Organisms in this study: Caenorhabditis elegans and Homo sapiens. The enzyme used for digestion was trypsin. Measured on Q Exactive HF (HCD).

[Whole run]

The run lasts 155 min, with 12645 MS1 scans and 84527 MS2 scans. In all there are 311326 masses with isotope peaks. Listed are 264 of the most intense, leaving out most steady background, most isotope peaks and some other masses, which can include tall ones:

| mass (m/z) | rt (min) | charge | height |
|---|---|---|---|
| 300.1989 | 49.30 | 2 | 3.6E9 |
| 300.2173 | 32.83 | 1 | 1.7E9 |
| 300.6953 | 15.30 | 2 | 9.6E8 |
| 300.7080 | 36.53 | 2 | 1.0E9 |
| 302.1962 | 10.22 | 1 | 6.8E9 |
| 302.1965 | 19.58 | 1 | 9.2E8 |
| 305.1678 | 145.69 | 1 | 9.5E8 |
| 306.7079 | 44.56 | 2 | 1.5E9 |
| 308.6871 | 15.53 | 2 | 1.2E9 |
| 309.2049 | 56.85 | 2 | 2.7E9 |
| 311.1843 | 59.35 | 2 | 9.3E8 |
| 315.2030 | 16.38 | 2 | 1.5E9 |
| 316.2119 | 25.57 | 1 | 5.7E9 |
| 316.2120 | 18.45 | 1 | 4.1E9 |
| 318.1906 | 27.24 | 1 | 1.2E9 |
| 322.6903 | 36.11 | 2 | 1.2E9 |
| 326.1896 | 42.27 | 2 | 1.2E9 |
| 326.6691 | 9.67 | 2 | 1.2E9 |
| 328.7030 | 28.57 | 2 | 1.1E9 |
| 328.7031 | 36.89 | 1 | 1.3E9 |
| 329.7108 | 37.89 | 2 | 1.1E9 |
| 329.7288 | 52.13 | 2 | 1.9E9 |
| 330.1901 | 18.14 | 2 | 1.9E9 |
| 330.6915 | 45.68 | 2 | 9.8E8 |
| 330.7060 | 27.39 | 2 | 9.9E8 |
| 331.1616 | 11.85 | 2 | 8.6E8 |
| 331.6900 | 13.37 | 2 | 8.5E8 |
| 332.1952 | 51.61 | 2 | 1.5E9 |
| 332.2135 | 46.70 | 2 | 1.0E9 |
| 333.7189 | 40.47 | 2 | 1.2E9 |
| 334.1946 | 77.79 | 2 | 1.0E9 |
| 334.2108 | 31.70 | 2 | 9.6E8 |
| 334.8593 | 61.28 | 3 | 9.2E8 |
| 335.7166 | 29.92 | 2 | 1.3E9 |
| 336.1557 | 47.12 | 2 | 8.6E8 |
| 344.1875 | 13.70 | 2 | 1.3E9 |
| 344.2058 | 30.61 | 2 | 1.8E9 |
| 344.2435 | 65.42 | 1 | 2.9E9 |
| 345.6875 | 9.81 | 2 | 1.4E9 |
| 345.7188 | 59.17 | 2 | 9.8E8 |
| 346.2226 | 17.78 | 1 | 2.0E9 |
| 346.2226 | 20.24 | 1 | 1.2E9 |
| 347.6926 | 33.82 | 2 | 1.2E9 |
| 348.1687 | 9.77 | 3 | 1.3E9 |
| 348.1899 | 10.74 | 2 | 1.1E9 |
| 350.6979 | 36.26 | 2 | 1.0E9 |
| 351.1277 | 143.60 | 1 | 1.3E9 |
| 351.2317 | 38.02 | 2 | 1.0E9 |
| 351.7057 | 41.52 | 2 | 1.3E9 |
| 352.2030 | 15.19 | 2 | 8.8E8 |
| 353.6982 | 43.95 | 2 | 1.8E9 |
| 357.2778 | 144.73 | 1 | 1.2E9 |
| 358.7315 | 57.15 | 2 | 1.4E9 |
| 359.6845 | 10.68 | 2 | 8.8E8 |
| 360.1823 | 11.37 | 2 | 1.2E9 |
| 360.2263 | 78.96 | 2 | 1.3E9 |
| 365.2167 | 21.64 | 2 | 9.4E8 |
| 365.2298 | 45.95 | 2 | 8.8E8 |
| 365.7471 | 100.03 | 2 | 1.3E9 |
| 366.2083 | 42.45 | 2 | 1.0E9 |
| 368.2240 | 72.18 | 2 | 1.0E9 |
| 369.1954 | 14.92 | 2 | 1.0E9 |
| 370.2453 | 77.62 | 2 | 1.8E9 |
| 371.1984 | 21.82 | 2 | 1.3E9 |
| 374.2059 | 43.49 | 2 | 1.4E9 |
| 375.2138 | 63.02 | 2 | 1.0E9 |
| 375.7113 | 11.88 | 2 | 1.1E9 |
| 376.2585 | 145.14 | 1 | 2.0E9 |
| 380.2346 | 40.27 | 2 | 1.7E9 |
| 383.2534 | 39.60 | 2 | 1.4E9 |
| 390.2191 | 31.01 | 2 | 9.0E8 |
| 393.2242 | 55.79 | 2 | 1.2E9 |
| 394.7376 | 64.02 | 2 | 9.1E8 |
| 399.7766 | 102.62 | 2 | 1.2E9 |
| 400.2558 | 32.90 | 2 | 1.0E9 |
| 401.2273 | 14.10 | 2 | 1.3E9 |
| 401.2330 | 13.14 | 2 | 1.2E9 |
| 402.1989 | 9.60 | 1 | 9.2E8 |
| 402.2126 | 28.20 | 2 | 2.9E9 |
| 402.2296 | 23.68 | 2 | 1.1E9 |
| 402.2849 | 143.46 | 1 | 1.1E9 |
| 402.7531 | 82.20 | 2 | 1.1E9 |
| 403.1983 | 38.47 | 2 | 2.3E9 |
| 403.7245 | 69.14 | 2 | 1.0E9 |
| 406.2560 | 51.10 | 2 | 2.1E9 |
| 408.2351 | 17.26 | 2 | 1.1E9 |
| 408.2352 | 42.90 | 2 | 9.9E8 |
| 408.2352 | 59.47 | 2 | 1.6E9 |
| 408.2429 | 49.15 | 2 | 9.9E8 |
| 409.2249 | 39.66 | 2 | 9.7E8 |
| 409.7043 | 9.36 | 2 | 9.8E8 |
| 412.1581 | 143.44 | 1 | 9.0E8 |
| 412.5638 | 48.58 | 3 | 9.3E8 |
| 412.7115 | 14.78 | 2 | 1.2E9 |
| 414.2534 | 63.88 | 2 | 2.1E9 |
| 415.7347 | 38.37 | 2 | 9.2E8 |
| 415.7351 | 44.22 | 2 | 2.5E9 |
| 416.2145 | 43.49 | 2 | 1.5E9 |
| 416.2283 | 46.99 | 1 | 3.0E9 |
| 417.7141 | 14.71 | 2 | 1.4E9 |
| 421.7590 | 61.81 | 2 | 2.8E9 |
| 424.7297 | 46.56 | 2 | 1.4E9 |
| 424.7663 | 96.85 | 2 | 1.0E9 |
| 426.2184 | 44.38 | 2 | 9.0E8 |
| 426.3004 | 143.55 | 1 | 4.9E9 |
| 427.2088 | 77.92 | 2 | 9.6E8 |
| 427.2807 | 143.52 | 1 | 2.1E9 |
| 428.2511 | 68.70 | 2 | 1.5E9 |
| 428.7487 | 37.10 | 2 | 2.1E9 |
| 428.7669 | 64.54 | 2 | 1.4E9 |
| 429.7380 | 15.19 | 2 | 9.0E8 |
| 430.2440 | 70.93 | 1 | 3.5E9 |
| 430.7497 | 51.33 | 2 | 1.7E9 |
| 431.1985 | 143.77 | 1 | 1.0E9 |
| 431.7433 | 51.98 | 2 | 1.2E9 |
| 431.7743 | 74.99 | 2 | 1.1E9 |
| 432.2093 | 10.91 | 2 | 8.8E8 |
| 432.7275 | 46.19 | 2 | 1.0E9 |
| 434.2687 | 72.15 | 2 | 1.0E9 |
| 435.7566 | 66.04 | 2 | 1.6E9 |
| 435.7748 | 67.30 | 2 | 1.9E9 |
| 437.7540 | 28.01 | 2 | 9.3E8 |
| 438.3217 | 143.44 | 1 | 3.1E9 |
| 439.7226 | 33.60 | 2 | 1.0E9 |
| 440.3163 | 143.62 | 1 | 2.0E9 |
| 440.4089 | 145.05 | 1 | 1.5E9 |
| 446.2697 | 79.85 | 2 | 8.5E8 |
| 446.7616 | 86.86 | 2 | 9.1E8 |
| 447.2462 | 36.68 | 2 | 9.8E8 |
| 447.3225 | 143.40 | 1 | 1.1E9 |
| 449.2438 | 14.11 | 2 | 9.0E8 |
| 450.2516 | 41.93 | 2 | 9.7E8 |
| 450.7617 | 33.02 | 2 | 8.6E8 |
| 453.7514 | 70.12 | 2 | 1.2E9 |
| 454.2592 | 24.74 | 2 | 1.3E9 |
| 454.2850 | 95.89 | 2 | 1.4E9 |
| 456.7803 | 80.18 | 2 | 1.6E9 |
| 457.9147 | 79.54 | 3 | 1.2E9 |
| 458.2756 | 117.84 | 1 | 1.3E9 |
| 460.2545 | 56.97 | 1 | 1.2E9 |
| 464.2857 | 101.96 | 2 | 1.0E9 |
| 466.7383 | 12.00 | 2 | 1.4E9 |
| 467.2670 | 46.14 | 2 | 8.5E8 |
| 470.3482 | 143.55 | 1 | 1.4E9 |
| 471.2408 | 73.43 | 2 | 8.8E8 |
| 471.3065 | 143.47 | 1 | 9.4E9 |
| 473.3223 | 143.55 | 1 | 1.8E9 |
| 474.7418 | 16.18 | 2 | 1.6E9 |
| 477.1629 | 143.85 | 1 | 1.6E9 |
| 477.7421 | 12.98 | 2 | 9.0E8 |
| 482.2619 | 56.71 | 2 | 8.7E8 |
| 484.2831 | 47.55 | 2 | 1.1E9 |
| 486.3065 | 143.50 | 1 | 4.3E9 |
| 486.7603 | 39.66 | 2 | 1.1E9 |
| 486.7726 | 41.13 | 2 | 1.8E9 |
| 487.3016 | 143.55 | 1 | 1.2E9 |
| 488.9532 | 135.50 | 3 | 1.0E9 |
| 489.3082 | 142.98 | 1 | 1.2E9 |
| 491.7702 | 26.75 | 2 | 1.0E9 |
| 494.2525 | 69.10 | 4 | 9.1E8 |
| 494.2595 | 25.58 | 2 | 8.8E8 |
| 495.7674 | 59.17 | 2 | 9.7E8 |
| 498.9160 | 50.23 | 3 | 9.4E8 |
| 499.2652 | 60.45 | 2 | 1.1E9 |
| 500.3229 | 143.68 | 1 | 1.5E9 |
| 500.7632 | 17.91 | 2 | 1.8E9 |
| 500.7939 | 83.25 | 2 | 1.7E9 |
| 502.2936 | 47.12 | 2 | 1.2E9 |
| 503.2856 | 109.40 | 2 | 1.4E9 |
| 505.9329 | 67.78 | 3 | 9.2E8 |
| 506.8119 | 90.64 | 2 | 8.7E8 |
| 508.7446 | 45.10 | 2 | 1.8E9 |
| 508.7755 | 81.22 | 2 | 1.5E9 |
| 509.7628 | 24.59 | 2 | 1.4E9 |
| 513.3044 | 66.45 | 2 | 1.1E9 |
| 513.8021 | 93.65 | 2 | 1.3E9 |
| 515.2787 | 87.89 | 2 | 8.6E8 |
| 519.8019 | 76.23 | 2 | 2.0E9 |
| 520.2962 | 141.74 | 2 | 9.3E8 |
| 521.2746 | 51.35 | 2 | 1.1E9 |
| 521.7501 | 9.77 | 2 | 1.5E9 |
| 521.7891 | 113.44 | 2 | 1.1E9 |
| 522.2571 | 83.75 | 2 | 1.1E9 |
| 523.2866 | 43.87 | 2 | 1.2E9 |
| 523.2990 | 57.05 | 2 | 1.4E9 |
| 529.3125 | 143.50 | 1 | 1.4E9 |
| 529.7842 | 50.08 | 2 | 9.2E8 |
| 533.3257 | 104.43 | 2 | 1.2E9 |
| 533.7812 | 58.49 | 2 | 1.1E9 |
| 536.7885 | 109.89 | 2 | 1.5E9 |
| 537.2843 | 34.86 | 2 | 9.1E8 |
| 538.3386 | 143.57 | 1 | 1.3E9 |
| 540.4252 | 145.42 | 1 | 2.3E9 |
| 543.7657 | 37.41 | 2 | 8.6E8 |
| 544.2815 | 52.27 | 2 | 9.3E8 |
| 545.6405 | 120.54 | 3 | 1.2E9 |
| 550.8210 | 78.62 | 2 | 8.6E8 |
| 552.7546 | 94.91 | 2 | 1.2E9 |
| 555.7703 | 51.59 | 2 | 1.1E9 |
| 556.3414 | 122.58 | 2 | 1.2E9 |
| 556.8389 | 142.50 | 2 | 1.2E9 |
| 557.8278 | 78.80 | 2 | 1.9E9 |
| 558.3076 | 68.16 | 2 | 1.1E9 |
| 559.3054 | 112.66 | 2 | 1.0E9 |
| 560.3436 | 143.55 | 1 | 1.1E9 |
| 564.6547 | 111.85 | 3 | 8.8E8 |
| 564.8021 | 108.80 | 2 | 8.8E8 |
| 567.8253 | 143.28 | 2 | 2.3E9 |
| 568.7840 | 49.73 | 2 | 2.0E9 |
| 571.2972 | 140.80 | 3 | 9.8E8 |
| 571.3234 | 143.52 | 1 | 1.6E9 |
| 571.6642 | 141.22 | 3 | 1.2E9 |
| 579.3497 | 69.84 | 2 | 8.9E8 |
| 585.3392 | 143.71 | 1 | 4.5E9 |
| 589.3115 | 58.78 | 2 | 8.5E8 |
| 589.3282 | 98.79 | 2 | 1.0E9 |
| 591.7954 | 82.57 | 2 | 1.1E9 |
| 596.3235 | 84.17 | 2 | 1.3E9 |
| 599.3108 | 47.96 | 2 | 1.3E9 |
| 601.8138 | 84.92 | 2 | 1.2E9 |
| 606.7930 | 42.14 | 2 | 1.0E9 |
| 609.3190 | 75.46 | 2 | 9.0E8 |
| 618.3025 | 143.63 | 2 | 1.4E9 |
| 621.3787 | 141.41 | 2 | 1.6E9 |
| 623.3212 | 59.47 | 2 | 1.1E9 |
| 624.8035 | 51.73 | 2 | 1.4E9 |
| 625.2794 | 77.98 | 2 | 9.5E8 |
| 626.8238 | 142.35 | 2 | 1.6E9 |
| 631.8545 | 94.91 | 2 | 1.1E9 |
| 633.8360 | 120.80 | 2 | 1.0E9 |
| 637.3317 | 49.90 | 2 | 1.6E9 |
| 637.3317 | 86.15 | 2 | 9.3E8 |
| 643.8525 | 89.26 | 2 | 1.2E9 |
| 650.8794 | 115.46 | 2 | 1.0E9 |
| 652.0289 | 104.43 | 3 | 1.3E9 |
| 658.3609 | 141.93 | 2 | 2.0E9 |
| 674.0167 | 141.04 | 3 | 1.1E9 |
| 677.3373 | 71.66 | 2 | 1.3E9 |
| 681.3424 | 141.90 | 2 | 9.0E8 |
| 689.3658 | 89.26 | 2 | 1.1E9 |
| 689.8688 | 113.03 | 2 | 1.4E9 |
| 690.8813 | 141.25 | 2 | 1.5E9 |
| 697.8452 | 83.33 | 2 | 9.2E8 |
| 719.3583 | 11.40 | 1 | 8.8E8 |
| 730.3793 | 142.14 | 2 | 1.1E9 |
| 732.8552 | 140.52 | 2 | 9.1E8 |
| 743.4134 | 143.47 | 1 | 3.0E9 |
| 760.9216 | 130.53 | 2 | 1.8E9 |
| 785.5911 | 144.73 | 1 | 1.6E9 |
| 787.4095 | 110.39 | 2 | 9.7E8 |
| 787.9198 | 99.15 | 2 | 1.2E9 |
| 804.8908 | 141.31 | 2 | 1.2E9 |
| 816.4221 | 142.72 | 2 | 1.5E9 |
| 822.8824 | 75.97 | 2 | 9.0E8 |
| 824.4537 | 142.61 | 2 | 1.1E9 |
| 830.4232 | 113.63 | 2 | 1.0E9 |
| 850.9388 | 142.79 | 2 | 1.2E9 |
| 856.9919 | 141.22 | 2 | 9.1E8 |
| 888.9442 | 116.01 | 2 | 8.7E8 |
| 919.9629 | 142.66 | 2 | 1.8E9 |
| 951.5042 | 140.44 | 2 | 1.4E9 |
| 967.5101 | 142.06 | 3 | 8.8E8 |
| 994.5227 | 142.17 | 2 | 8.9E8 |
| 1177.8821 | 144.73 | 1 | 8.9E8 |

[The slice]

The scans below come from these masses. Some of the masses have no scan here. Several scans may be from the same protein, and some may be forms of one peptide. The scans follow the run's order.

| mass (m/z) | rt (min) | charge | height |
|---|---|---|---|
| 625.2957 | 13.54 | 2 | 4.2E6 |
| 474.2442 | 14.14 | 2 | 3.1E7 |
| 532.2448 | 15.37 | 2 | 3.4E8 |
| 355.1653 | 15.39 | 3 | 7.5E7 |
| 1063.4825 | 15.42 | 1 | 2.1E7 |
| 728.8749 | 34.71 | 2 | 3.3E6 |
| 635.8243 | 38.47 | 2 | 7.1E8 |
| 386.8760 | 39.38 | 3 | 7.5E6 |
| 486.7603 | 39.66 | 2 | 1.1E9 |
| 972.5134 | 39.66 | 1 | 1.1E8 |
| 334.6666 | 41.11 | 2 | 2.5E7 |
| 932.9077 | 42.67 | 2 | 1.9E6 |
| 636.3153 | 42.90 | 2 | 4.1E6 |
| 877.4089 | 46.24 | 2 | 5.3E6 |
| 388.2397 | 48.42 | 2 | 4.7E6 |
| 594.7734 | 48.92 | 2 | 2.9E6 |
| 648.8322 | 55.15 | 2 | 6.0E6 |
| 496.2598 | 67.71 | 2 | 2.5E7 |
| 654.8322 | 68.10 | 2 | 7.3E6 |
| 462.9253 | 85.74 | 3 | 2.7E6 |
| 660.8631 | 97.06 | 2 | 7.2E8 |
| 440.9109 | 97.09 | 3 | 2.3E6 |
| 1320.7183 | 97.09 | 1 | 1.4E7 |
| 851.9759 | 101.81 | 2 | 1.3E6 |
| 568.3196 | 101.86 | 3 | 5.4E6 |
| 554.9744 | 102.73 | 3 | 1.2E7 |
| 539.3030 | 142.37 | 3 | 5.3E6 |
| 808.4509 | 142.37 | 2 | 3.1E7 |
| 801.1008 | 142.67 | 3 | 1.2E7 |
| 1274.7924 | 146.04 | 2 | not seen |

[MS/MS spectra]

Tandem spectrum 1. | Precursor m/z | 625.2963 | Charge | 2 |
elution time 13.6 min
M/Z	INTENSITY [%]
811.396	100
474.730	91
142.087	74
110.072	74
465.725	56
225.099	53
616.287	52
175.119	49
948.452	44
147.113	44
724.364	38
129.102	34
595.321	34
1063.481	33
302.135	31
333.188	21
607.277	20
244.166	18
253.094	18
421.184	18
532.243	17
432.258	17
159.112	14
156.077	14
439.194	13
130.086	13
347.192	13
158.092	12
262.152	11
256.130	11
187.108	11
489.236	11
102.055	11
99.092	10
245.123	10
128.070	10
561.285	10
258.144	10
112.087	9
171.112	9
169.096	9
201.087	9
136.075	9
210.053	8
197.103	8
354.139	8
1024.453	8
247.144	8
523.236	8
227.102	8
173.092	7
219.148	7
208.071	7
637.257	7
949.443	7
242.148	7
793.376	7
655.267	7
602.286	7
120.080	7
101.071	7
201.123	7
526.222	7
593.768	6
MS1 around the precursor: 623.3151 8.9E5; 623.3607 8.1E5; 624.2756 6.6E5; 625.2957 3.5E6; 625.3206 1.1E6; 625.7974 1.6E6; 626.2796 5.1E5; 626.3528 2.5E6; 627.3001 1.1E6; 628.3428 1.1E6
Peak annotations: 175.119 y(1) +R; 262.152 y(2) +S; 333.188 y(3) +A; 432.258 y(4) +V; 595.321 y(5) +Y; 724.364 y(6) +E; 811.396 y(7) +S; 948.452 y(8) +H; 474.730 y(8)++; 1063.481 y(9) +D; 532.243 y(9)++; 302.135 b(2) +K[+58.0055]D; 439.194 b(3) +H; 526.222 b(4) +S; 655.267 b(5) +E; 158.092 y(1)-NH3; 245.123 y(2)-NH3; 793.376 y(7)-H2O; 465.725 y(8)-H2O++; 523.236 y(9)-H2O++; 421.184 b(3)-H2O; 637.257 b(5)-H2O; 159.112 a(1); 616.287 prec-H2O++; 171.112 int(VA); 197.103 int(HS-CO); 225.099 int(HS); 253.094 int(DH); 258.144 int(VAS); 354.139 int(HSE); 102.055 E immonium; 110.072 H immonium; 112.087 R-NH3 immonium; 136.075 Y immonium
Potential peptides:
  K[+58.0055]DHSEYVASR [75%]
  anything else [25%]

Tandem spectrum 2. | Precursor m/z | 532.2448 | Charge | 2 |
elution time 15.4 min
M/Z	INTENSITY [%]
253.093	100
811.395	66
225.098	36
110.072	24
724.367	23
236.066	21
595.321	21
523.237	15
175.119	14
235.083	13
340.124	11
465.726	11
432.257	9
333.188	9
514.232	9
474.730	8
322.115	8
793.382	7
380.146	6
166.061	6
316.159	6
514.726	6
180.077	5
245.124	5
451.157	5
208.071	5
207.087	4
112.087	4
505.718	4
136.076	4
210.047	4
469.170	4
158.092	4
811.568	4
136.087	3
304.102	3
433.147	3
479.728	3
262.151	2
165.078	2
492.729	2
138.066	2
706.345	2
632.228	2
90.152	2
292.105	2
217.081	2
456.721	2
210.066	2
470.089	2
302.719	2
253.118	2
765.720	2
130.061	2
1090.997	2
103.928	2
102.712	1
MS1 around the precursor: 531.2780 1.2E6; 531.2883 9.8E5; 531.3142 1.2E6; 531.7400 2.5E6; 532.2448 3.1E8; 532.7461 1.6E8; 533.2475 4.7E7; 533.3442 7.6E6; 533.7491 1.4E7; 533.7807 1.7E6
Peak annotations: 175.119 y(1) +R; 262.151 y(2) +S; 333.188 y(3) +A; 432.257 y(4) +V; 595.321 y(5) +Y; 724.367 y(6) +E; 811.395 y(7) +S; 474.730 y(8)++ +H; 253.093 b(2) +DH; 340.124 b(3) +S; 469.170 b(4) +E; 632.228 b(5) +Y; 158.092 y(1)-NH3; 245.124 y(2)-NH3; 316.159 y(3)-NH3; 706.345 y(6)-H2O; 793.382 y(7)-H2O; 465.726 y(8)-H2O++; 322.115 b(3)-H2O; 451.157 b(4)-H2O; 225.098 a(2); 523.237 prec-H2O++; 217.081 int(SE); 380.146 int(SEY); 110.072 H immonium; 112.087 R-NH3 immonium; 136.076 Y immonium
Potential peptides:
  DHSEYVASR [99%]

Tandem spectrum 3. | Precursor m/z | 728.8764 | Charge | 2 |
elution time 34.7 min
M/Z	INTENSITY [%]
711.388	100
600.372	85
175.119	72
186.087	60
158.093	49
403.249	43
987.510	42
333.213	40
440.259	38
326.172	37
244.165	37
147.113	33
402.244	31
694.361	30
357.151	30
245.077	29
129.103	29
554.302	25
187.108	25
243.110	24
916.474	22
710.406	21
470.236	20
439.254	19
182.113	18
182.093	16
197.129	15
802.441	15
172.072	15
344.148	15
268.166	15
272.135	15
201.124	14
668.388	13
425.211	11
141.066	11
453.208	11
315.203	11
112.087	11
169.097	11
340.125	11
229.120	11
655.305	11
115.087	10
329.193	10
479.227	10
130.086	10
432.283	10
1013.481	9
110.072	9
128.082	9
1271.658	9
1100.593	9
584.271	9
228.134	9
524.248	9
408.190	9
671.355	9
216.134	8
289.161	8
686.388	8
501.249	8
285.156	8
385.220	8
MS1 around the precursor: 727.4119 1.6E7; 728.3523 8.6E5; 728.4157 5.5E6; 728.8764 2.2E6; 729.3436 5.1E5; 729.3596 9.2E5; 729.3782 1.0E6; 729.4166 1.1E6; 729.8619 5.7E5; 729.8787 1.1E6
Peak annotations: 147.113 y(1) +K; 333.213 y(2) +K[+58.0055]; 432.283 y(3) +V; 600.372 y(5) +PA; 916.474 y(8) +NSD; 987.510 y(9) +A; 1100.593 y(10) +L; 1271.658 y(12) +GN; 186.087 b(2) +NA; 243.110 b(3) +G; 357.151 b(4) +N; 470.236 b(5) +L; 129.103 y(1)-H2O; 130.086 y(1)-NH3; 315.203 y(2)-H2O; 340.125 b(4)-NH3; 453.208 b(5)-NH3; 524.248 b(6)-NH3; 158.093 a(2); 268.166 int(PAV); 285.156 int(GNL)
Potential peptides:
  NAGNLANSDPAVK[+58.0055]K [75%]
  anything else [25%]

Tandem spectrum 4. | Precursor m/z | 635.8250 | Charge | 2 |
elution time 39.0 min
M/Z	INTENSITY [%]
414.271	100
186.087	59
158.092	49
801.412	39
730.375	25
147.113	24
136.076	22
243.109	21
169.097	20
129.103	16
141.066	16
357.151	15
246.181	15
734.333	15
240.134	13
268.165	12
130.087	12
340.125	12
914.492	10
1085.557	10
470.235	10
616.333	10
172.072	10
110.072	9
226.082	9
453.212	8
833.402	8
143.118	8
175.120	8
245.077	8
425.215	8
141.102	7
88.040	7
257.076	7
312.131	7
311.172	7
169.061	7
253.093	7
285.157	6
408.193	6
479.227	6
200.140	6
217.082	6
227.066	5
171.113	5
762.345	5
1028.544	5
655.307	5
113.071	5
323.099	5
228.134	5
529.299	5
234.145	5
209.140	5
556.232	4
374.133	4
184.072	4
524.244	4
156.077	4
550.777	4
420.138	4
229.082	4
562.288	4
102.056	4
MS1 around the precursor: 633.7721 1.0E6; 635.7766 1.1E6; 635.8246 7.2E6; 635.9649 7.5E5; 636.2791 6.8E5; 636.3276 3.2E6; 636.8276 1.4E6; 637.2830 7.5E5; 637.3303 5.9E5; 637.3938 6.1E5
Peak annotations: 147.113 y(1) +K; 246.181 y(2) +V; 414.271 y(4) +PA; 529.299 y(5) +D; 616.333 y(6) +S; 730.375 y(7) +N; 801.412 y(8) +A; 914.492 y(9) +L; 1028.544 y(10) +N; 1085.557 y(11) +G; 186.087 b(2) +NA; 243.109 b(3) +G; 357.151 b(4) +N; 470.235 b(5) +L; 129.103 y(1)-H2O; 130.087 y(1)-NH3; 169.061 b(2)-NH3; 226.082 b(3)-NH3; 340.125 b(4)-NH3; 453.212 b(5)-NH3; 524.244 b(6)-NH3; 158.092 a(2); 141.102 int(PA-CO); 143.118 int(AV-CO); 169.097 int(PA); 171.113 int(AV); 172.072 int(GN); 200.140 int(NL-CO); 228.134 int(NL); 268.165 int(PAV); 285.157 int(GNL); 88.040 D immonium
Potential peptides:
  NAGNLANSDPAVK [99%]

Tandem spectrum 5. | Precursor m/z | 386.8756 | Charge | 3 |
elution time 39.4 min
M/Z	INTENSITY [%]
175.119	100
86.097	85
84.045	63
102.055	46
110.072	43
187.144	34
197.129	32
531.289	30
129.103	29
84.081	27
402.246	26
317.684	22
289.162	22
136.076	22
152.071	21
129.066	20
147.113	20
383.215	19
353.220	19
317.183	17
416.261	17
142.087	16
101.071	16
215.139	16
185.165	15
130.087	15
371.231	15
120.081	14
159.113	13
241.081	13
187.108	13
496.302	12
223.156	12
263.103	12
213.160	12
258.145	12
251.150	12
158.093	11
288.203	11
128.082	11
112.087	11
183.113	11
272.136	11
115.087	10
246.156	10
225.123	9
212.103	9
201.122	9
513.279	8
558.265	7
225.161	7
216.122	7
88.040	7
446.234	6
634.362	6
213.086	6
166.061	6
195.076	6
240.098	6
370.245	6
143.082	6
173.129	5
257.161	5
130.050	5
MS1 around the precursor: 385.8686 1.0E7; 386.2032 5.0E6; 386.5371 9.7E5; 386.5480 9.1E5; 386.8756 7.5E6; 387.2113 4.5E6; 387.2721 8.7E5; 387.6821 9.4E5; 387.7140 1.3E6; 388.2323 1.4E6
Peak annotations: 175.119 y(1) +R; 289.162 y(2) +N; 402.246 y(3) +L; 531.289 y(4) +E; 258.145 b(2) +K[+58.0055]A; 371.231 b(3) +L; 158.093 y(1)-NH3; 272.136 y(2)-NH3; 513.279 y(4)-H2O; 353.220 b(3)-H2O; 159.113 a(1); 84.045 E-H2O immonium; 86.097 L/I immonium; 101.071 Q immonium; 102.055 E immonium; 112.087 R-NH3 immonium
Potential peptides:
  K[+58.0055]ALQEELNR [70%]
  anything else [30%]

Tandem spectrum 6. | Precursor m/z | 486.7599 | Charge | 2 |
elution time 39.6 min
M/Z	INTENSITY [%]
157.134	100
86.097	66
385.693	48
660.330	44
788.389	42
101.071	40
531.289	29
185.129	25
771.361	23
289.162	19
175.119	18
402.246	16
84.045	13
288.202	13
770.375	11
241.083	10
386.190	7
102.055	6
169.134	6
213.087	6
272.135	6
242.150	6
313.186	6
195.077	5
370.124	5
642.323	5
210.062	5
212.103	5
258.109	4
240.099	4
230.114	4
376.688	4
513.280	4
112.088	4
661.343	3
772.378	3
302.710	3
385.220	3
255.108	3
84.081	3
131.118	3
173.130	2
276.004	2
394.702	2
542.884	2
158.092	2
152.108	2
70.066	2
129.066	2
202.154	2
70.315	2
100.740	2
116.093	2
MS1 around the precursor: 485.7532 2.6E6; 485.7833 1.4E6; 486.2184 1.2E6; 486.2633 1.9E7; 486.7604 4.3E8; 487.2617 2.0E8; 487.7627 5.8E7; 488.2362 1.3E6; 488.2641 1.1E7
Peak annotations: 175.119 y(1) +R; 289.162 y(2) +N; 402.246 y(3) +L; 531.289 y(4) +E; 660.330 y(5) +E; 788.389 y(6) +Q; 394.702 y(6)++; 185.129 b(2) +AL; 313.186 b(3) +Q; 158.092 y(1)-NH3; 272.135 y(2)-NH3; 385.220 y(3)-NH3; 513.280 y(4)-H2O; 642.323 y(5)-H2O; 770.375 y(6)-H2O; 771.361 y(6)-NH3; 385.693 y(6)-H2O++; 386.190 y(6)-NH3++; 157.134 a(2); 230.114 int(QE-CO); 240.099 int(QE-H2O); 242.150 int(LQ); 258.109 int(QE); 84.045 E-H2O immonium; 86.097 L/I immonium; 101.071 Q immonium; 102.055 E immonium; 112.088 R-NH3 immonium
Potential peptides:
  ALQEELNR [99%]

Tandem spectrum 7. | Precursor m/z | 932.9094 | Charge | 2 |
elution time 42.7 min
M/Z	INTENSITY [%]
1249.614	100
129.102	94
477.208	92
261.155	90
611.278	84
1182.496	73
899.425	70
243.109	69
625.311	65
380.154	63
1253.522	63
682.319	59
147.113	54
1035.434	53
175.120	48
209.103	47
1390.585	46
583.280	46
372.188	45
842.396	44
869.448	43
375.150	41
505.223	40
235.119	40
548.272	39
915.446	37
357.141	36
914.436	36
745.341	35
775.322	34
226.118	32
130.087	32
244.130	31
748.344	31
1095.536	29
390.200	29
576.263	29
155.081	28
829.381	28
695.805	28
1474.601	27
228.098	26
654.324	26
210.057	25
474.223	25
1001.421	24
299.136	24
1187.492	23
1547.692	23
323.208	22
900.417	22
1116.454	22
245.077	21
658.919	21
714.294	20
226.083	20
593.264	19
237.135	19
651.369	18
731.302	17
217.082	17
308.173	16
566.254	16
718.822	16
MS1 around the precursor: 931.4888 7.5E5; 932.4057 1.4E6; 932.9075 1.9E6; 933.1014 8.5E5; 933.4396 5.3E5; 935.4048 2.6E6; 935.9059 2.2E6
Peak annotations: 147.113 y(1) +K; 261.155 y(2) +N; 390.200 y(3) +E; 505.223 y(4) +D; 576.263 y(5) +A; 748.344 y(7) +AT; 1035.434 y(10) +GDD; 1182.496 y(11) +F; 1253.522 y(12) +A; 1390.585 y(13) +H; 695.805 y(13)++; 745.341 y(14)++ +V; 375.150 b(4); 474.223 b(5) +V; 611.278 b(6) +H; 682.319 b(7) +A; 829.381 b(8) +F; 1001.421 b(10) +GD; 1116.454 b(11) +D; 1187.492 b(12) +A; 1474.601 b(15) +TAD; 129.102 y(1)-H2O; 130.087 y(1)-NH3; 244.130 y(2)-NH3; 372.188 y(3)-H2O; 228.098 b(3)-H2O; 357.141 b(4)-H2O; 593.264 b(6)-H2O; 583.280 a(6); 654.324 a(7); 209.103 int(HA); 217.082 int(SE); 237.135 int(VH); 245.077 int(DE); 308.173 int(VHA)
Potential peptides:
  ASSEVHAFGDDATADENK isolated at M+1 [99%]

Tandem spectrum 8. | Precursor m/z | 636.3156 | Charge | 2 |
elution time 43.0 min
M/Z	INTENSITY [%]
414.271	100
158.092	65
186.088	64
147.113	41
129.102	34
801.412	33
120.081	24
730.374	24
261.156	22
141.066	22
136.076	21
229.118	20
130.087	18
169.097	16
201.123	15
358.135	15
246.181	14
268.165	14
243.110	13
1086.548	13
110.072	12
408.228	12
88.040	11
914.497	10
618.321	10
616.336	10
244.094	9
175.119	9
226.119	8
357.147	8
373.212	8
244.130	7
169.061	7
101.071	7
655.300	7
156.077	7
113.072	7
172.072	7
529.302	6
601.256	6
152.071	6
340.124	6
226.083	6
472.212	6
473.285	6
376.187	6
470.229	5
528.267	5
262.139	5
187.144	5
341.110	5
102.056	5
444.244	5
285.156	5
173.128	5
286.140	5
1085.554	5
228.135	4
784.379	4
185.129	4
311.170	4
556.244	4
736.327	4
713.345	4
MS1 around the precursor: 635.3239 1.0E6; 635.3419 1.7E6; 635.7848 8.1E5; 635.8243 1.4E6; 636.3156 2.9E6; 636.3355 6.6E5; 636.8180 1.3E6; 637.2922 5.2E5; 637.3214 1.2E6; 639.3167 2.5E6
Relative to scan 4, the neutral mass is about 0.98 Da heavier. The peaks in common include that scan's y(1), y(2), y(4), y(5), y(6), y(7), y(8) and y(9). Shifted by that mass: that scan's b(4) to 358.135, y(11) to 1086.548.
Peak annotations: 147.113 y(1) +K; 246.181 y(2) +V; 414.271 y(4) +PA; 529.302 y(5) +D; 616.336 y(6) +S; 730.374 y(7) +N; 801.412 y(8) +A; 914.497 y(9) +L; 1086.548 y(11) +GN[+0.9840]; 186.088 b(2) +NA; 243.110 b(3) +G; 358.135 b(4) +N[+0.9840]; 129.102 y(1)-H2O; 130.087 y(1)-NH3; 713.345 y(7)-NH3; 784.379 y(8)-NH3; 169.061 b(2)-NH3; 226.083 b(3)-NH3; 340.124 b(4)-H2O; 341.110 b(4)-NH3; 158.092 a(2); 169.097 int(PA); 185.129 int(LA); 201.123 int(N[+0.9840]L-CO); 229.118 int(N[+0.9840]L); 244.094 int(AGN[+0.9840]); 268.165 int(PAV); 286.140 int(GN[+0.9840]L); 88.040 D immonium
Potential peptides:
  NAGN[+0.9840]LANSDPAVK [98%]

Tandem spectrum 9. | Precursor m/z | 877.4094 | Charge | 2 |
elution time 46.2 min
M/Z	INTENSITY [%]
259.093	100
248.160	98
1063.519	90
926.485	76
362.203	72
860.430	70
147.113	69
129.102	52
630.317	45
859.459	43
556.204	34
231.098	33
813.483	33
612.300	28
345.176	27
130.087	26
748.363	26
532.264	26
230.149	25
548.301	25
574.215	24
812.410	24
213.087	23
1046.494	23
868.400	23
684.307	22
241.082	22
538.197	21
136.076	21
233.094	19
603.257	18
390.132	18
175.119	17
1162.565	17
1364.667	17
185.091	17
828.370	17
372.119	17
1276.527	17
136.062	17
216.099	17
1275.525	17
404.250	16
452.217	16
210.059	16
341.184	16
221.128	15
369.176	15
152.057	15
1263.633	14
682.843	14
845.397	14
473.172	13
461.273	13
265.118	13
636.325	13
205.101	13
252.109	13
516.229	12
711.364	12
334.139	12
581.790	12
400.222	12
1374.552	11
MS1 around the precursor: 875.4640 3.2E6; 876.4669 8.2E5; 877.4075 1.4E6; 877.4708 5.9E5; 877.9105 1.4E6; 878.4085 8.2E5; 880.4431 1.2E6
Peak annotations: 147.113 y(1) +K; 248.160 y(2) +T; 362.203 y(3) +N; 461.273 y(4) +V; 548.301 y(5) +S; 711.364 y(6) +Y; 812.410 y(7) +T; 1063.519 y(9) +HN; 532.264 y(9)++; 1162.565 y(10) +V; 581.790 y(10)++; 1263.633 y(11) +T; 1364.667 y(12) +T; 682.843 y(12)++; 748.363 y(13)++ +M; 259.093 b(2) +EE; 390.132 b(3) +M; 828.370 b(7); 129.102 y(1)-H2O; 130.087 y(1)-NH3; 230.149 y(2)-H2O; 345.176 y(3)-NH3; 1046.494 y(9)-NH3; 241.082 b(2)-H2O; 372.119 b(3)-H2O; 473.172 b(4)-H2O; 574.215 b(5)-H2O; 1275.525 b(11)-H2O; 1276.527 b(11)-NH3; 231.098 a(2); 868.400 prec-H2O++; 205.101 int(MT-CO); 216.099 int(NT); 233.094 int(MT); 252.109 int(HN); 265.118 int(TY); 136.076 Y immonium
Potential peptides:
  EEMTTVHNTYSVNTK [99%]

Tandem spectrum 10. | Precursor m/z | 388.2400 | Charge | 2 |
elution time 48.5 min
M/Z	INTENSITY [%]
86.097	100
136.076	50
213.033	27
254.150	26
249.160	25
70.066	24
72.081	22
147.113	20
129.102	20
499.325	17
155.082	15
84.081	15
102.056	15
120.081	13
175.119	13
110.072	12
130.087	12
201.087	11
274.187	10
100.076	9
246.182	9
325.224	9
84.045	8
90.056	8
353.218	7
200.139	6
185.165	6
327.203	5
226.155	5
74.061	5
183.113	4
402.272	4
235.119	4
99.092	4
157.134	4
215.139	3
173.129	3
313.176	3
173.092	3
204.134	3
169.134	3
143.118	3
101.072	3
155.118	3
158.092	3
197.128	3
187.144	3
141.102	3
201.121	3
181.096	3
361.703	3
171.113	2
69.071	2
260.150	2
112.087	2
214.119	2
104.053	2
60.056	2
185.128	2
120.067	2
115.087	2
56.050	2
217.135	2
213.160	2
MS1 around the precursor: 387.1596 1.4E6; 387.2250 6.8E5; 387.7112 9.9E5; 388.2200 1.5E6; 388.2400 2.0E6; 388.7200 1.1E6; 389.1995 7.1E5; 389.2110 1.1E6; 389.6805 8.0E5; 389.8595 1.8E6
Peak annotations: 147.113 y(1) +K; 246.182 y(2) +V; 402.272 y(4) +GV; 499.325 y(5) +P; 129.102 y(1)-H2O; 130.087 y(1)-NH3; 249.160 a(2); 155.082 int(PG); 254.150 int(PGV); 353.218 int(PGVV); 70.066 P immonium; 72.081 V immonium; 84.081 K-NH3 immonium; 86.097 L/I immonium; 136.076 Y immonium
Potential peptides:
  IYPGVVK [55%]
  anything else [45%]

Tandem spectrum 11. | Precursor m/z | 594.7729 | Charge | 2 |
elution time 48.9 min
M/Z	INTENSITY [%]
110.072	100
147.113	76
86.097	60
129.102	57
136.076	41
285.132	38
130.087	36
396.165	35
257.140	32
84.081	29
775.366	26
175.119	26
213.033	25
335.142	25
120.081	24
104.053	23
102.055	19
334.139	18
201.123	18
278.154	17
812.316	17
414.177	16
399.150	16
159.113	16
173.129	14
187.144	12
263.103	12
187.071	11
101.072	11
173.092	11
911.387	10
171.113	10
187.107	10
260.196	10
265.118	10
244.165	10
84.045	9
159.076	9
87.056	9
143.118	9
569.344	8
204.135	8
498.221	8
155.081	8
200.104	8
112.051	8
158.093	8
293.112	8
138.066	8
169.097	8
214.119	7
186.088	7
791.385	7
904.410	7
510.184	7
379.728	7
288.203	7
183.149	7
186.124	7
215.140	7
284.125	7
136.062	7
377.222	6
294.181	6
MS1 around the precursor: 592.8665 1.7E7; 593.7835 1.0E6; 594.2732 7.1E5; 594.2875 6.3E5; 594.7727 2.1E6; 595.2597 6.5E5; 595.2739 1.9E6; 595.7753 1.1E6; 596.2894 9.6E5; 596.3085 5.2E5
Peak annotations: 147.113 y(1) +K; 278.154 y(2) +M; 377.222 y(3) +V; 775.366 y(7); 904.410 y(8) +E; 285.132 b(2) +HF; 414.177 b(3) +E; 812.316 b(7); 911.387 b(8) +V; 129.102 y(1)-H2O; 130.087 y(1)-NH3; 396.165 b(3)-H2O; 257.140 a(2); 155.081 int(PG); 159.076 int(GE-CO); 187.071 int(GE); 284.125 int(EPG); 399.150 int(PGED); 498.221 int(PGEDV); 84.045 E-H2O immonium; 84.081 K-NH3 immonium; 102.055 E immonium; 104.053 M immonium; 110.072 H immonium; 120.081 F immonium
Potential peptides:
  HFEPGEDVMK [99%]

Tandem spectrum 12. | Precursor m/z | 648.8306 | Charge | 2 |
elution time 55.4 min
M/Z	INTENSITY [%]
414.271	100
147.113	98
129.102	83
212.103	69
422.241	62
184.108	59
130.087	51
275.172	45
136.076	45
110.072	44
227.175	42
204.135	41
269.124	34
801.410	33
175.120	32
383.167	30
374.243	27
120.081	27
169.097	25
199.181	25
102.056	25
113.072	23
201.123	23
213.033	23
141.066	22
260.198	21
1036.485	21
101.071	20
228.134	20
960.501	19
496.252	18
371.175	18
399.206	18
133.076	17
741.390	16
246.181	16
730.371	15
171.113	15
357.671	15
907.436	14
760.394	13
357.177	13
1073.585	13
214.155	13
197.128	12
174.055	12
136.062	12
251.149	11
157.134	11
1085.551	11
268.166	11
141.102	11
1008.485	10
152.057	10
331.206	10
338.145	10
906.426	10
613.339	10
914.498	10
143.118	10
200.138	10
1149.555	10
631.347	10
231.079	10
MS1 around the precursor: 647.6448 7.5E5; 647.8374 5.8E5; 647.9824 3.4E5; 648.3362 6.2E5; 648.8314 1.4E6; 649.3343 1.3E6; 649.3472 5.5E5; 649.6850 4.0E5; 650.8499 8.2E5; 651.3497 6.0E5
Against scan 4, the neutral mass is about 26.01 Da heavier. Recurring here: that scan's y(1), y(2), y(4), y(7), y(8), y(9) and y(11). Shifted by that mass: that scan's b(2) to 212.103, b(3) to 269.124, b(4) to 383.167, b(5) to 496.252.
Peak annotations: 147.113 y(1) +K; 246.181 y(2) +V; 414.271 y(4) +PA; 730.371 y(7) +NSD; 801.410 y(8) +A; 914.498 y(9) +L; 1085.551 y(11) +GN; 141.066 b(1) +[+26.0157]-N; 212.103 b(2) +A; 269.124 b(3) +G; 383.167 b(4) +N; 496.252 b(5) +L; 129.102 y(1)-H2O; 130.087 y(1)-NH3; 357.177 y(7)-NH3++; 113.072 a(1); 184.108 a(2); 268.166 int(PAV)
Potential peptides:
  [+26.0157]-NAGNLANSDPAVK [90%]

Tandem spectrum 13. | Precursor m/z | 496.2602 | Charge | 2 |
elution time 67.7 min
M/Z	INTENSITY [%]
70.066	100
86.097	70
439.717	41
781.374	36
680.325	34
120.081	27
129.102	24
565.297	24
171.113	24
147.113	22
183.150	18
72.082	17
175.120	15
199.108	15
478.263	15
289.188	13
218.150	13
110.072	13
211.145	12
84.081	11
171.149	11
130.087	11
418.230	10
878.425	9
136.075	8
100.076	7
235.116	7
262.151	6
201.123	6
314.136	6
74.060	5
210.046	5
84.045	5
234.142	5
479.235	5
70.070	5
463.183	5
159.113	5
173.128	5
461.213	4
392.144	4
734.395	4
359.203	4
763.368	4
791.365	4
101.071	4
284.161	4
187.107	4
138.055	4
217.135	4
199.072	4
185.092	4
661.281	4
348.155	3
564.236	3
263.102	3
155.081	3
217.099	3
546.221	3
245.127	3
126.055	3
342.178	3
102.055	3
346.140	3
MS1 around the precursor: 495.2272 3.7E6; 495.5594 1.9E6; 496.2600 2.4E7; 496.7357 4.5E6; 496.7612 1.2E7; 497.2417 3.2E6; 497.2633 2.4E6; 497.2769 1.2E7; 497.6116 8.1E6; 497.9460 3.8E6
Peak annotations: 147.113 y(1) +K; 218.150 y(2) +A; 289.188 y(3) +A; 418.230 y(4) +E; 565.297 y(5) +F; 680.325 y(6) +N[+0.9840]; 781.374 y(7) +T; 878.425 y(8) +P; 439.717 y(8)++; 211.145 b(2) +LP; 129.102 y(1)-H2O; 130.087 y(1)-NH3; 201.123 y(2)-NH3; 763.368 y(7)-H2O; 183.150 a(2); 171.113 int(PT-CO); 199.108 int(PT); 263.102 int(N[+0.9840]F); 314.136 int(PTN[+0.9840]); 348.155 int(FEA); 392.144 int(N[+0.9840]FE); 463.183 int(N[+0.9840]FEA); 661.281 int(PTN[+0.9840]FEA); 70.066 P immonium; 74.060 T immonium; 84.045 E-H2O immonium; 84.081 K-NH3 immonium; 86.097 L/I immonium; 102.055 E immonium; 120.081 F immonium
Potential peptides:
  LPTN[+0.9840]FEAAK [99%]

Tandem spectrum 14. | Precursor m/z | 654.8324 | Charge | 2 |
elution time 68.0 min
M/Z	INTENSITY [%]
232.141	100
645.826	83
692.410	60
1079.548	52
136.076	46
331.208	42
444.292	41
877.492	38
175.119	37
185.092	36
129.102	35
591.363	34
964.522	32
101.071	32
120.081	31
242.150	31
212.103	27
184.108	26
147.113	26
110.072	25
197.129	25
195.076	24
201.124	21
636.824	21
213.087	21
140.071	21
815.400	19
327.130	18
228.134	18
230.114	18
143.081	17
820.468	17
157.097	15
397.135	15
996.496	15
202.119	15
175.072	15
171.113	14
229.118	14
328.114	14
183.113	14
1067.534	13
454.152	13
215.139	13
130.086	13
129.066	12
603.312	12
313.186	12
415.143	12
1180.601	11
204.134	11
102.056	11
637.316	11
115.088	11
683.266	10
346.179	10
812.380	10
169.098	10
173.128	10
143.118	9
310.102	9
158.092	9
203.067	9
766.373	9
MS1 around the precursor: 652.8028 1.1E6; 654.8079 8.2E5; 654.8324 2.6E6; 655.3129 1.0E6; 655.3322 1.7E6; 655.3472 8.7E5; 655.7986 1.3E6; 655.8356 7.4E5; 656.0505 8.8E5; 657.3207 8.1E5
Peak annotations: 175.119 y(1) +R; 232.141 y(2) +G; 331.208 y(3) +V; 444.292 y(4) +L; 591.363 y(5) +F; 692.410 y(6) +T; 820.468 y(7) +Q; 877.492 y(8) +G; 964.522 y(9) +S; 1079.548 y(10) +D; 1180.601 y(11) +T; 230.114 b(2) +QT; 158.092 y(1)-NH3; 212.103 b(2)-H2O; 213.087 b(2)-NH3; 327.130 b(3)-H2O; 328.114 b(3)-NH3; 415.143 b(4)-NH3; 101.071 a(1); 202.119 a(2); 645.826 prec-H2O++; 129.102 int(VG-CO); 157.097 int(VG); 175.072 int(DS-CO); 203.067 int(DS); 120.081 F immonium
Potential peptides:
  QTDSGQTFLVGR [99%]

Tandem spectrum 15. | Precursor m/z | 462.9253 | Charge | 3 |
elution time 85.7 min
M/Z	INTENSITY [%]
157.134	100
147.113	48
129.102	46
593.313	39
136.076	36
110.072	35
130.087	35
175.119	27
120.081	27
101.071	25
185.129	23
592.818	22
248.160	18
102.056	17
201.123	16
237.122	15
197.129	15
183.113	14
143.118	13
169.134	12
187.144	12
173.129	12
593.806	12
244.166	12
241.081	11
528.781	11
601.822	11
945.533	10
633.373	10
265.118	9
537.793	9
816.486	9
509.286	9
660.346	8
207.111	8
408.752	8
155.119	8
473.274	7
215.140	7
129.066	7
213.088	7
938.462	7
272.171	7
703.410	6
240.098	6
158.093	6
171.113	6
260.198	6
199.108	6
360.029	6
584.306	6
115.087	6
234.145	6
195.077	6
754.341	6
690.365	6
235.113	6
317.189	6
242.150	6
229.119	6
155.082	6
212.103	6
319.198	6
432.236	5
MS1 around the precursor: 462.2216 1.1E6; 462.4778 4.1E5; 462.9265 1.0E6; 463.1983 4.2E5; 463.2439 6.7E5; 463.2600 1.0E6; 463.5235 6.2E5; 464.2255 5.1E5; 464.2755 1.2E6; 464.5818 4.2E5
Relative to scan 6, this peptide measures about 414.25 Da heavier. Shared peaks include scan 6's b(2). Shifted by that mass, divided by the ion's charge: that scan's y(2) to 703.410 (y(6) here), y(3) to 816.486 (y(7) here), y(4) to 945.533 (y(8) here), y(6)++ to 601.822 (y(10)++ here).
Peak annotations: 147.113 y(1) +K; 248.160 y(2) +T; 319.198 y(3) +A; 703.410 y(6) +N[+0.9840]RL; 816.486 y(7) +L; 408.752 y(7)++; 945.533 y(8) +E; 473.274 y(8)++; 537.793 y(9)++ +E; 601.822 y(10)++ +Q; 185.129 b(2) +AL; 129.102 y(1)-H2O; 130.087 y(1)-NH3; 592.818 y(10)-H2O++; 593.313 y(10)-NH3++; 938.462 b(8)-NH3; 157.134 a(2); 201.123 int(LN[+0.9840]-CO); 229.119 int(LN[+0.9840]); 242.150 int(LQ); 101.071 Q immonium; 102.056 E immonium
Potential peptides:
  ALQEELN[+0.9840]RLATK [95%]

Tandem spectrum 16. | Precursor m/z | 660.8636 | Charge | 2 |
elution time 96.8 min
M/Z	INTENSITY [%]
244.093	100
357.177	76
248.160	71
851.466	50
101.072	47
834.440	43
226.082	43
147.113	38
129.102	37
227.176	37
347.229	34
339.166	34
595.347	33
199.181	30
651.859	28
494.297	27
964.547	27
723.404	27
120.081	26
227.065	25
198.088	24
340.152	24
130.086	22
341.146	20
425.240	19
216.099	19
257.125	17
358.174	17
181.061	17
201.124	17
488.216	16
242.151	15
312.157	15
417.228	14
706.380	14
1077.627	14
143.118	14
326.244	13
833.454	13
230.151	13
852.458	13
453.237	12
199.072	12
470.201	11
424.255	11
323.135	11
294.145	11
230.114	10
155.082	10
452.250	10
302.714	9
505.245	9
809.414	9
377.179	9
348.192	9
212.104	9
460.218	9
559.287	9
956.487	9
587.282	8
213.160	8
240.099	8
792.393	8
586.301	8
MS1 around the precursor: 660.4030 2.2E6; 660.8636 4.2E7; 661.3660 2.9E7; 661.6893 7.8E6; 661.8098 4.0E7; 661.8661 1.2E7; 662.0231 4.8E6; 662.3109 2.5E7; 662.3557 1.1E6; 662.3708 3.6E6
Peak annotations: 147.113 y(1) +K; 248.160 y(2) +T; 347.229 y(3) +V; 494.297 y(4) +F; 595.347 y(5) +T; 723.404 y(6) +Q; 851.466 y(7) +Q; 964.547 y(8) +I; 1077.627 y(9) +L; 244.093 b(2) +QD; 357.177 b(3) +L; 129.102 y(1)-H2O; 130.086 y(1)-NH3; 230.151 y(2)-H2O; 706.380 y(6)-NH3; 833.454 y(7)-H2O; 834.440 y(7)-NH3; 417.228 y(7)-H2O++; 226.082 b(2)-H2O; 227.065 b(2)-NH3; 339.166 b(3)-H2O; 340.152 b(3)-NH3; 452.250 b(4)-H2O; 453.237 b(4)-NH3; 809.414 b(7)-H2O; 956.487 b(8)-H2O; 101.072 a(1); 216.099 a(2); 651.859 prec-H2O++; 199.181 int(LI-CO); 201.124 int(VT); 212.104 int(QT-H2O); 227.176 int(LI); 230.114 int(QT); 242.151 int(IQ); 257.125 int(QQ); 348.192 int(TFV); 358.174 int(QQT); 377.179 int(QTF); 120.081 F immonium
Potential peptides:
  QDLIQQTFVTK [99%]

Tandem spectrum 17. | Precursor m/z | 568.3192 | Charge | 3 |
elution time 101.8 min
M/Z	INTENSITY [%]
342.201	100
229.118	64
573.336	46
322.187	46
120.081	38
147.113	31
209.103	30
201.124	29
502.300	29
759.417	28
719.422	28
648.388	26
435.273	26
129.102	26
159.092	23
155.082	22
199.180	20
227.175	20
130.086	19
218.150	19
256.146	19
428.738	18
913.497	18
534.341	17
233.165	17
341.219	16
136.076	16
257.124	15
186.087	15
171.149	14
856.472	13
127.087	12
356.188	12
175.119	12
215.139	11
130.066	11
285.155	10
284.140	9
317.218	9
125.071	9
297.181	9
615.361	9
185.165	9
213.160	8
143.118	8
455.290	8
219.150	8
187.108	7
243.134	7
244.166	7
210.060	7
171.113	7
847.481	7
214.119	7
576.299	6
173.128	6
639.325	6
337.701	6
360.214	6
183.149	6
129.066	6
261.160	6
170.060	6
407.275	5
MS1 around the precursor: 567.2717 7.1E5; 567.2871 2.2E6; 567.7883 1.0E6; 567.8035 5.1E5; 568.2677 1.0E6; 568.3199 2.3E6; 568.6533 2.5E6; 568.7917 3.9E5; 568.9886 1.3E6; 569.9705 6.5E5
Peak annotations: 147.113 y(1) +K; 218.150 y(2) +A; 317.218 y(3) +V; 502.300 y(5) +GQ; 573.336 y(6) +A; 759.417 y(7) +W; 856.472 y(8) +P; 428.738 y(8)++; 913.497 y(9) +G; 209.103 b(2) +AH; 322.187 b(3) +L; 435.273 b(4) +I; 534.341 b(5) +V; 648.388 b(6) +N; 719.422 b(7) +A; 360.214 b(7)++; 847.481 b(9) +AG; 129.102 y(1)-H2O; 130.086 y(1)-NH3; 201.124 y(2)-NH3; 407.275 a(4); 127.087 int(GP-CO); 129.066 int(AG); 143.118 int(VA-CO); 155.082 int(GP); 171.113 int(VA); 185.165 int(IV-CO); 186.087 int(NA); 199.180 int(LI-CO); 213.160 int(IV); 214.119 int(VN); 227.175 int(LI); 256.146 int(PW-CO); 257.124 int(NAA); 284.140 int(PW); 285.155 int(VNA); 639.325 int(PWAGQV); 159.092 W immonium
Potential peptides:
  AHLIVNAAGPWAGQVAK [99%]

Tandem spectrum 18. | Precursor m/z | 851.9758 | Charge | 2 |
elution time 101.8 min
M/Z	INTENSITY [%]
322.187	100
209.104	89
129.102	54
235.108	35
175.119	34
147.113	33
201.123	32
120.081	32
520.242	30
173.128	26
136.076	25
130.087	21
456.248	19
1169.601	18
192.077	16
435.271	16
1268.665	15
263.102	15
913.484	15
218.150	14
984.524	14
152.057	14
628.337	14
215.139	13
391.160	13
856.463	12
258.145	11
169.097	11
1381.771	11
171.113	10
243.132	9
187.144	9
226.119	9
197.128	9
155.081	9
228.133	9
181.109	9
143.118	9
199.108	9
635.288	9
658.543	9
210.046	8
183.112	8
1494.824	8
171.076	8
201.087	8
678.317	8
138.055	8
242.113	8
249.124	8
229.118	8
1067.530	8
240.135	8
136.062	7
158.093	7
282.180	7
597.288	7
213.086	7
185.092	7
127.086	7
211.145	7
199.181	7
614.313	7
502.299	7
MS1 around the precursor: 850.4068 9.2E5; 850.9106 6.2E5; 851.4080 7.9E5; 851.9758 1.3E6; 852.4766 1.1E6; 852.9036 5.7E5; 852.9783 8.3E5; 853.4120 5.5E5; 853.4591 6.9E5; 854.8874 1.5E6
The same neutral mass as scan 17, at another charge and at about the same time. Recurring here: scan 17's b(2), b(3), b(4), y(1), y(2), y(5), y(8) and y(9).
Peak annotations: 147.113 y(1) +K; 218.150 y(2) +A; 502.299 y(5) +GQV; 856.463 y(8) +PWA; 913.484 y(9) +G; 984.524 y(10) +A; 1169.601 y(12) +NA; 1268.665 y(13) +V; 1381.771 y(14) +I; 1494.824 y(15) +L; 209.104 b(2) +AH; 322.187 b(3) +L; 435.271 b(4) +I; 129.102 y(1)-H2O; 130.087 y(1)-NH3; 201.123 y(2)-NH3; 181.109 a(2); 127.086 int(GP-CO); 143.118 int(VA-CO); 155.081 int(GP); 171.113 int(VA); 226.119 int(AGP); 228.133 int(QV)
Potential peptides:
  AHLIVNAAGPWAGQVAK [99%]

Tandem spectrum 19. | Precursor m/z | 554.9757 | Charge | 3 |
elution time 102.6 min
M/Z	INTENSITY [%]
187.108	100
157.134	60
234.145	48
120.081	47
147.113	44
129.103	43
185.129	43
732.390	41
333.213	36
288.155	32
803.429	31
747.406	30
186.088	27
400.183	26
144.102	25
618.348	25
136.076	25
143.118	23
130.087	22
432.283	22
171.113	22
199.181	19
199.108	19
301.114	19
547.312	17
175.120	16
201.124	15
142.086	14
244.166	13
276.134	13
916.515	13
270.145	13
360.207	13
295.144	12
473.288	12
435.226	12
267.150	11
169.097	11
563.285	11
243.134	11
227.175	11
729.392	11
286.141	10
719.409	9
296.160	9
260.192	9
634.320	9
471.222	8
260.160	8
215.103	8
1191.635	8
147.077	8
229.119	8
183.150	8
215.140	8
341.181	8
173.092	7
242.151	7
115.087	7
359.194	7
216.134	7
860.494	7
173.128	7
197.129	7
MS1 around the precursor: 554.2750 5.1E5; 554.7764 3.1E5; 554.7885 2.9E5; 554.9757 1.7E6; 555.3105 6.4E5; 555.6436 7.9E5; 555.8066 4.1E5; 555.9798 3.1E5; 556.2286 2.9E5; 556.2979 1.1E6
Peak annotations: 147.113 y(1) +K; 234.145 y(2) +S; 333.213 y(3) +V; 432.283 y(4) +V; 547.312 y(5) +D; 618.348 y(6) +A; 732.390 y(7) +N; 803.429 y(8) +A; 916.515 y(9) +L; 1191.635 y(11) +FQ; 185.129 b(2) +LA; 747.406 b(6); 860.494 b(7) +L; 129.103 y(1)-H2O; 130.087 y(1)-NH3; 216.134 y(2)-H2O; 729.392 b(6)-H2O; 157.134 a(2); 719.409 a(6); 169.097 int(VS-H2O); 173.092 int(AT); 186.088 int(AN); 187.108 int(VS); 215.103 int(DV); 242.151 int(QL); 260.160 int(TK[+58.0055]-CO); 270.145 int(TK[+58.0055]-H2O); 276.134 int(FQ); 286.141 int(ADV); 288.155 int(TK[+58.0055]); 301.114 int(NAD); 341.181 int(ATK[+58.0055]-H2O); 359.194 int(ATK[+58.0055]); 400.183 int(NADV); 435.226 int(TK[+58.0055]F); 563.285 int(TK[+58.0055]FQ); 120.081 F immonium
Potential peptides:
  LATK[+58.0055]FQLANADVVSK [70%]
  anything else [30%]

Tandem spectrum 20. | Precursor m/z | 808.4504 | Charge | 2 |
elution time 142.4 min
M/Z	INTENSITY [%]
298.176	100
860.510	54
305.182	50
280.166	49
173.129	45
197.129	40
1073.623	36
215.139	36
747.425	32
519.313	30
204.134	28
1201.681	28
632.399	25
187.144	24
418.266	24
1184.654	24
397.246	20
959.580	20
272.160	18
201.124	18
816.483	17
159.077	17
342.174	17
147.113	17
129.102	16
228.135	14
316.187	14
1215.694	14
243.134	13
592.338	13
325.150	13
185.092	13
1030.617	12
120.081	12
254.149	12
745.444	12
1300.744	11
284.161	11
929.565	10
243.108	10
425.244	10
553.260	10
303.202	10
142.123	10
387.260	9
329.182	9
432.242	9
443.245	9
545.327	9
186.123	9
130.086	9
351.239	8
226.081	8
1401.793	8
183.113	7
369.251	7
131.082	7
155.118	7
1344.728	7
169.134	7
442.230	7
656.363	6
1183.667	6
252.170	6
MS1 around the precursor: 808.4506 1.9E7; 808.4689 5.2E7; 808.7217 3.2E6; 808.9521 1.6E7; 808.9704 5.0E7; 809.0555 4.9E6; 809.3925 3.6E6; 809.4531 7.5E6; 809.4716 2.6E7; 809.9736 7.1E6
Peak annotations: 147.113 y(1) +K; 303.202 y(3) +GV; 432.242 y(4) +E; 545.327 y(5) +L; 745.444 y(7) +SL; 816.483 y(8) +A; 929.565 y(9) +L; 1030.617 y(10) +T; 1215.694 y(12) +GQ; 1344.728 y(13) +E; 159.077 b(2) +SA; 272.160 b(3) +L; 1184.654 b(12); 129.102 y(1)-H2O; 130.086 y(1)-NH3; 254.149 b(3)-H2O; 131.082 a(2)
Potential peptides:
  SALEGQTLASLLEGVK [95%]

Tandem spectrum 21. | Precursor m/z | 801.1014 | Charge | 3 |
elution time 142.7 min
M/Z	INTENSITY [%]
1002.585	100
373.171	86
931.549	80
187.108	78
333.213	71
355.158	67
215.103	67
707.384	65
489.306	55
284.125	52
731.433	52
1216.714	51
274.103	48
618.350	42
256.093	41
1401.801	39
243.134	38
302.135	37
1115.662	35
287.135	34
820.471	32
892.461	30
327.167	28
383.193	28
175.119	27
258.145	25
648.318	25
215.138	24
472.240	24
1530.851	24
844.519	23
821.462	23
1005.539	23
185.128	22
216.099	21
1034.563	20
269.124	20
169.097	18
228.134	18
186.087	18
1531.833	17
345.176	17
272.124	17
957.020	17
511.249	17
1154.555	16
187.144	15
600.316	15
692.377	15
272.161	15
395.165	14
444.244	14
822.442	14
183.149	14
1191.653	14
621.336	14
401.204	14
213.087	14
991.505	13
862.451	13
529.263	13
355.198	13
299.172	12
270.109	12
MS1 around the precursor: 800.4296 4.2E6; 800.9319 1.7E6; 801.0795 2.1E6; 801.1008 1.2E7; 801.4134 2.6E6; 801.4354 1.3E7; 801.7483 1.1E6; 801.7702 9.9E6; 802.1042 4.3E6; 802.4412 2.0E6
Peak annotations: 333.213 y(2) +K[+58.0055]K; 489.306 y(4) +GV; 618.350 y(5) +E; 731.433 y(6) +L; 844.519 y(7) +L; 931.549 y(8) +S; 1002.585 y(9) +A; 1115.662 y(10) +L; 1216.714 y(11) +T; 1401.801 y(13) +GQ; 1530.851 y(14) +E; 215.103 b(2) +VD; 302.135 b(3) +S; 373.171 b(4) +A; 472.240 b(5) +V; 957.020 y(18)-NH3++; 284.125 b(3)-H2O; 355.158 b(4)-H2O; 187.108 a(2); 345.176 a(4); 444.244 a(5); 185.128 int(AL); 186.087 int(GQ); 187.144 int(TL-CO); 215.138 int(TL); 216.099 int(QS); 228.134 int(VQ); 243.134 int(LE); 256.093 int(DSA-H2O); 258.145 int(SAV); 269.124 int(QSA-H2O); 272.161 int(SAL); 274.103 int(DSA); 287.135 int(QSA); 299.172 int(AVQ); 401.204 int(SALE)
Potential peptides:
  VDSAVQSALEGQTLASLLEGVK[+58.0055]K [50%]
  VDSAVQSALEGQTLASLLEGVKK[+58.0055] [25%]
  anything else [25%]

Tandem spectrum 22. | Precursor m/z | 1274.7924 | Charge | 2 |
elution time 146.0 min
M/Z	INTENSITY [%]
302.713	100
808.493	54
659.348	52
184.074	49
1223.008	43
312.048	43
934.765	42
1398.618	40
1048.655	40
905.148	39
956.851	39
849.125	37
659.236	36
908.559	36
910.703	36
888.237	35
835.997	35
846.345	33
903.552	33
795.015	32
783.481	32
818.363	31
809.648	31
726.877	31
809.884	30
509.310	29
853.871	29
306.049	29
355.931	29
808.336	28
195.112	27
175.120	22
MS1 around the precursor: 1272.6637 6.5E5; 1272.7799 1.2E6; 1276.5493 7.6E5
Peak annotations: no assignments
Potential peptides: no peptide assigned

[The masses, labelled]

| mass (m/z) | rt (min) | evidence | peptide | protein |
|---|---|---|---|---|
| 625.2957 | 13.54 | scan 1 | K[+58.0055]DHSEYVASR (uncertain) | atp-4, if the peptide is right |
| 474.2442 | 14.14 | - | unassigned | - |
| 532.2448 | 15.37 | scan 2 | DHSEYVASR | atp-4 |
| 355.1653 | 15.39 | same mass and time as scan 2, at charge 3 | DHSEYVASR | atp-4 |
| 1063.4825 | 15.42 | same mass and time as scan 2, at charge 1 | DHSEYVASR | atp-4 |
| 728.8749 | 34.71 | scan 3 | NAGNLANSDPAVK[+58.0055]K (uncertain) | atp-4, if the peptide is right |
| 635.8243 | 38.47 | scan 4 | NAGNLANSDPAVK | atp-4 |
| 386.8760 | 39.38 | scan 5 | K[+58.0055]ALQEELNR (uncertain) | atp-4, if the peptide is right |
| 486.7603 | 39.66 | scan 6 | ALQEELNR | atp-4 |
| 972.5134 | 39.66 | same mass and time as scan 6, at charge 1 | ALQEELNR | atp-4 |
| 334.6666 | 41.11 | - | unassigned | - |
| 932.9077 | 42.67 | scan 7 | ASSEVHAFGDDATADENK isolated at M+1 | FAD-dependent oxidoreductase domain-containing protein 1 (Q21504) |
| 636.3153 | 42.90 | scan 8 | NAGN[+0.9840]LANSDPAVK | atp-4 |
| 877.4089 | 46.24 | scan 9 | EEMTTVHNTYSVNTK | pgl-1 |
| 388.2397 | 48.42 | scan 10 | IYPGVVK (uncertain) | cox-18, if the peptide is right |
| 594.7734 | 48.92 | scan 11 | HFEPGEDVMK | FAD-dependent oxidoreductase domain-containing protein 1 (Q21504) |
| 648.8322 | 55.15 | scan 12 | [+26.0157]-NAGNLANSDPAVK | atp-4 |
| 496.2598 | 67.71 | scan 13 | LPTN[+0.9840]FEAAK | atp-4 |
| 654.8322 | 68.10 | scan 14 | QTDSGQTFLVGR | FAD-dependent oxidoreductase domain-containing protein 1 (Q21504) |
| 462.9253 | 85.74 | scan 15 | ALQEELN[+0.9840]RLATK | atp-4 |
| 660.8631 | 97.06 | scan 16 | QDLIQQTFVTK | atp-4 |
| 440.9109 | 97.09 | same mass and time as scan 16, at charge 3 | QDLIQQTFVTK | atp-4 |
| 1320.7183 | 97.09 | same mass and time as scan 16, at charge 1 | QDLIQQTFVTK | atp-4 |
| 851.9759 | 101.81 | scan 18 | AHLIVNAAGPWAGQVAK | FAD-dependent oxidoreductase domain-containing protein 1 (Q21504) |
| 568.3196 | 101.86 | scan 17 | AHLIVNAAGPWAGQVAK | FAD-dependent oxidoreductase domain-containing protein 1 (Q21504) |
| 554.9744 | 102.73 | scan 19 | LATK[+58.0055]FQLANADVVSK (uncertain) | atp-4, if the peptide is right |
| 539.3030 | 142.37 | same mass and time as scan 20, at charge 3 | SALEGQTLASLLEGVK | atp-4 |
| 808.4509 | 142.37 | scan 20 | SALEGQTLASLLEGVK | atp-4 |
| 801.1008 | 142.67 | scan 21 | VDSAVQSALEGQTLASLLEGVK[+58.0055]K (only a guess) | atp-4, if the peptide is right |
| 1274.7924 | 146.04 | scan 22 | unassigned | - |

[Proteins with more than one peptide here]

- Scans 2, 4, 6, 8, 12, 13, 15, 16 and 20: 7 peptides of ATP synthase-coupling factor 6, mitochondrial (atp-4, O16517). These scans cover residues 19-29, 36-48, 50-61, 73-81, 88-103 and 105-113 of its 129 residues. Scans 1, 3, 5, 19 and 21 may belong here too.
- Scans 7, 11, 14, 17 and 18: 4 peptides of FAD-dependent oxidoreductase domain-containing protein 1 (CELE_M04B2.4, Q21504). These scans cover residues 37-46, 283-300, 325-341 and 391-402 of its 527 residues.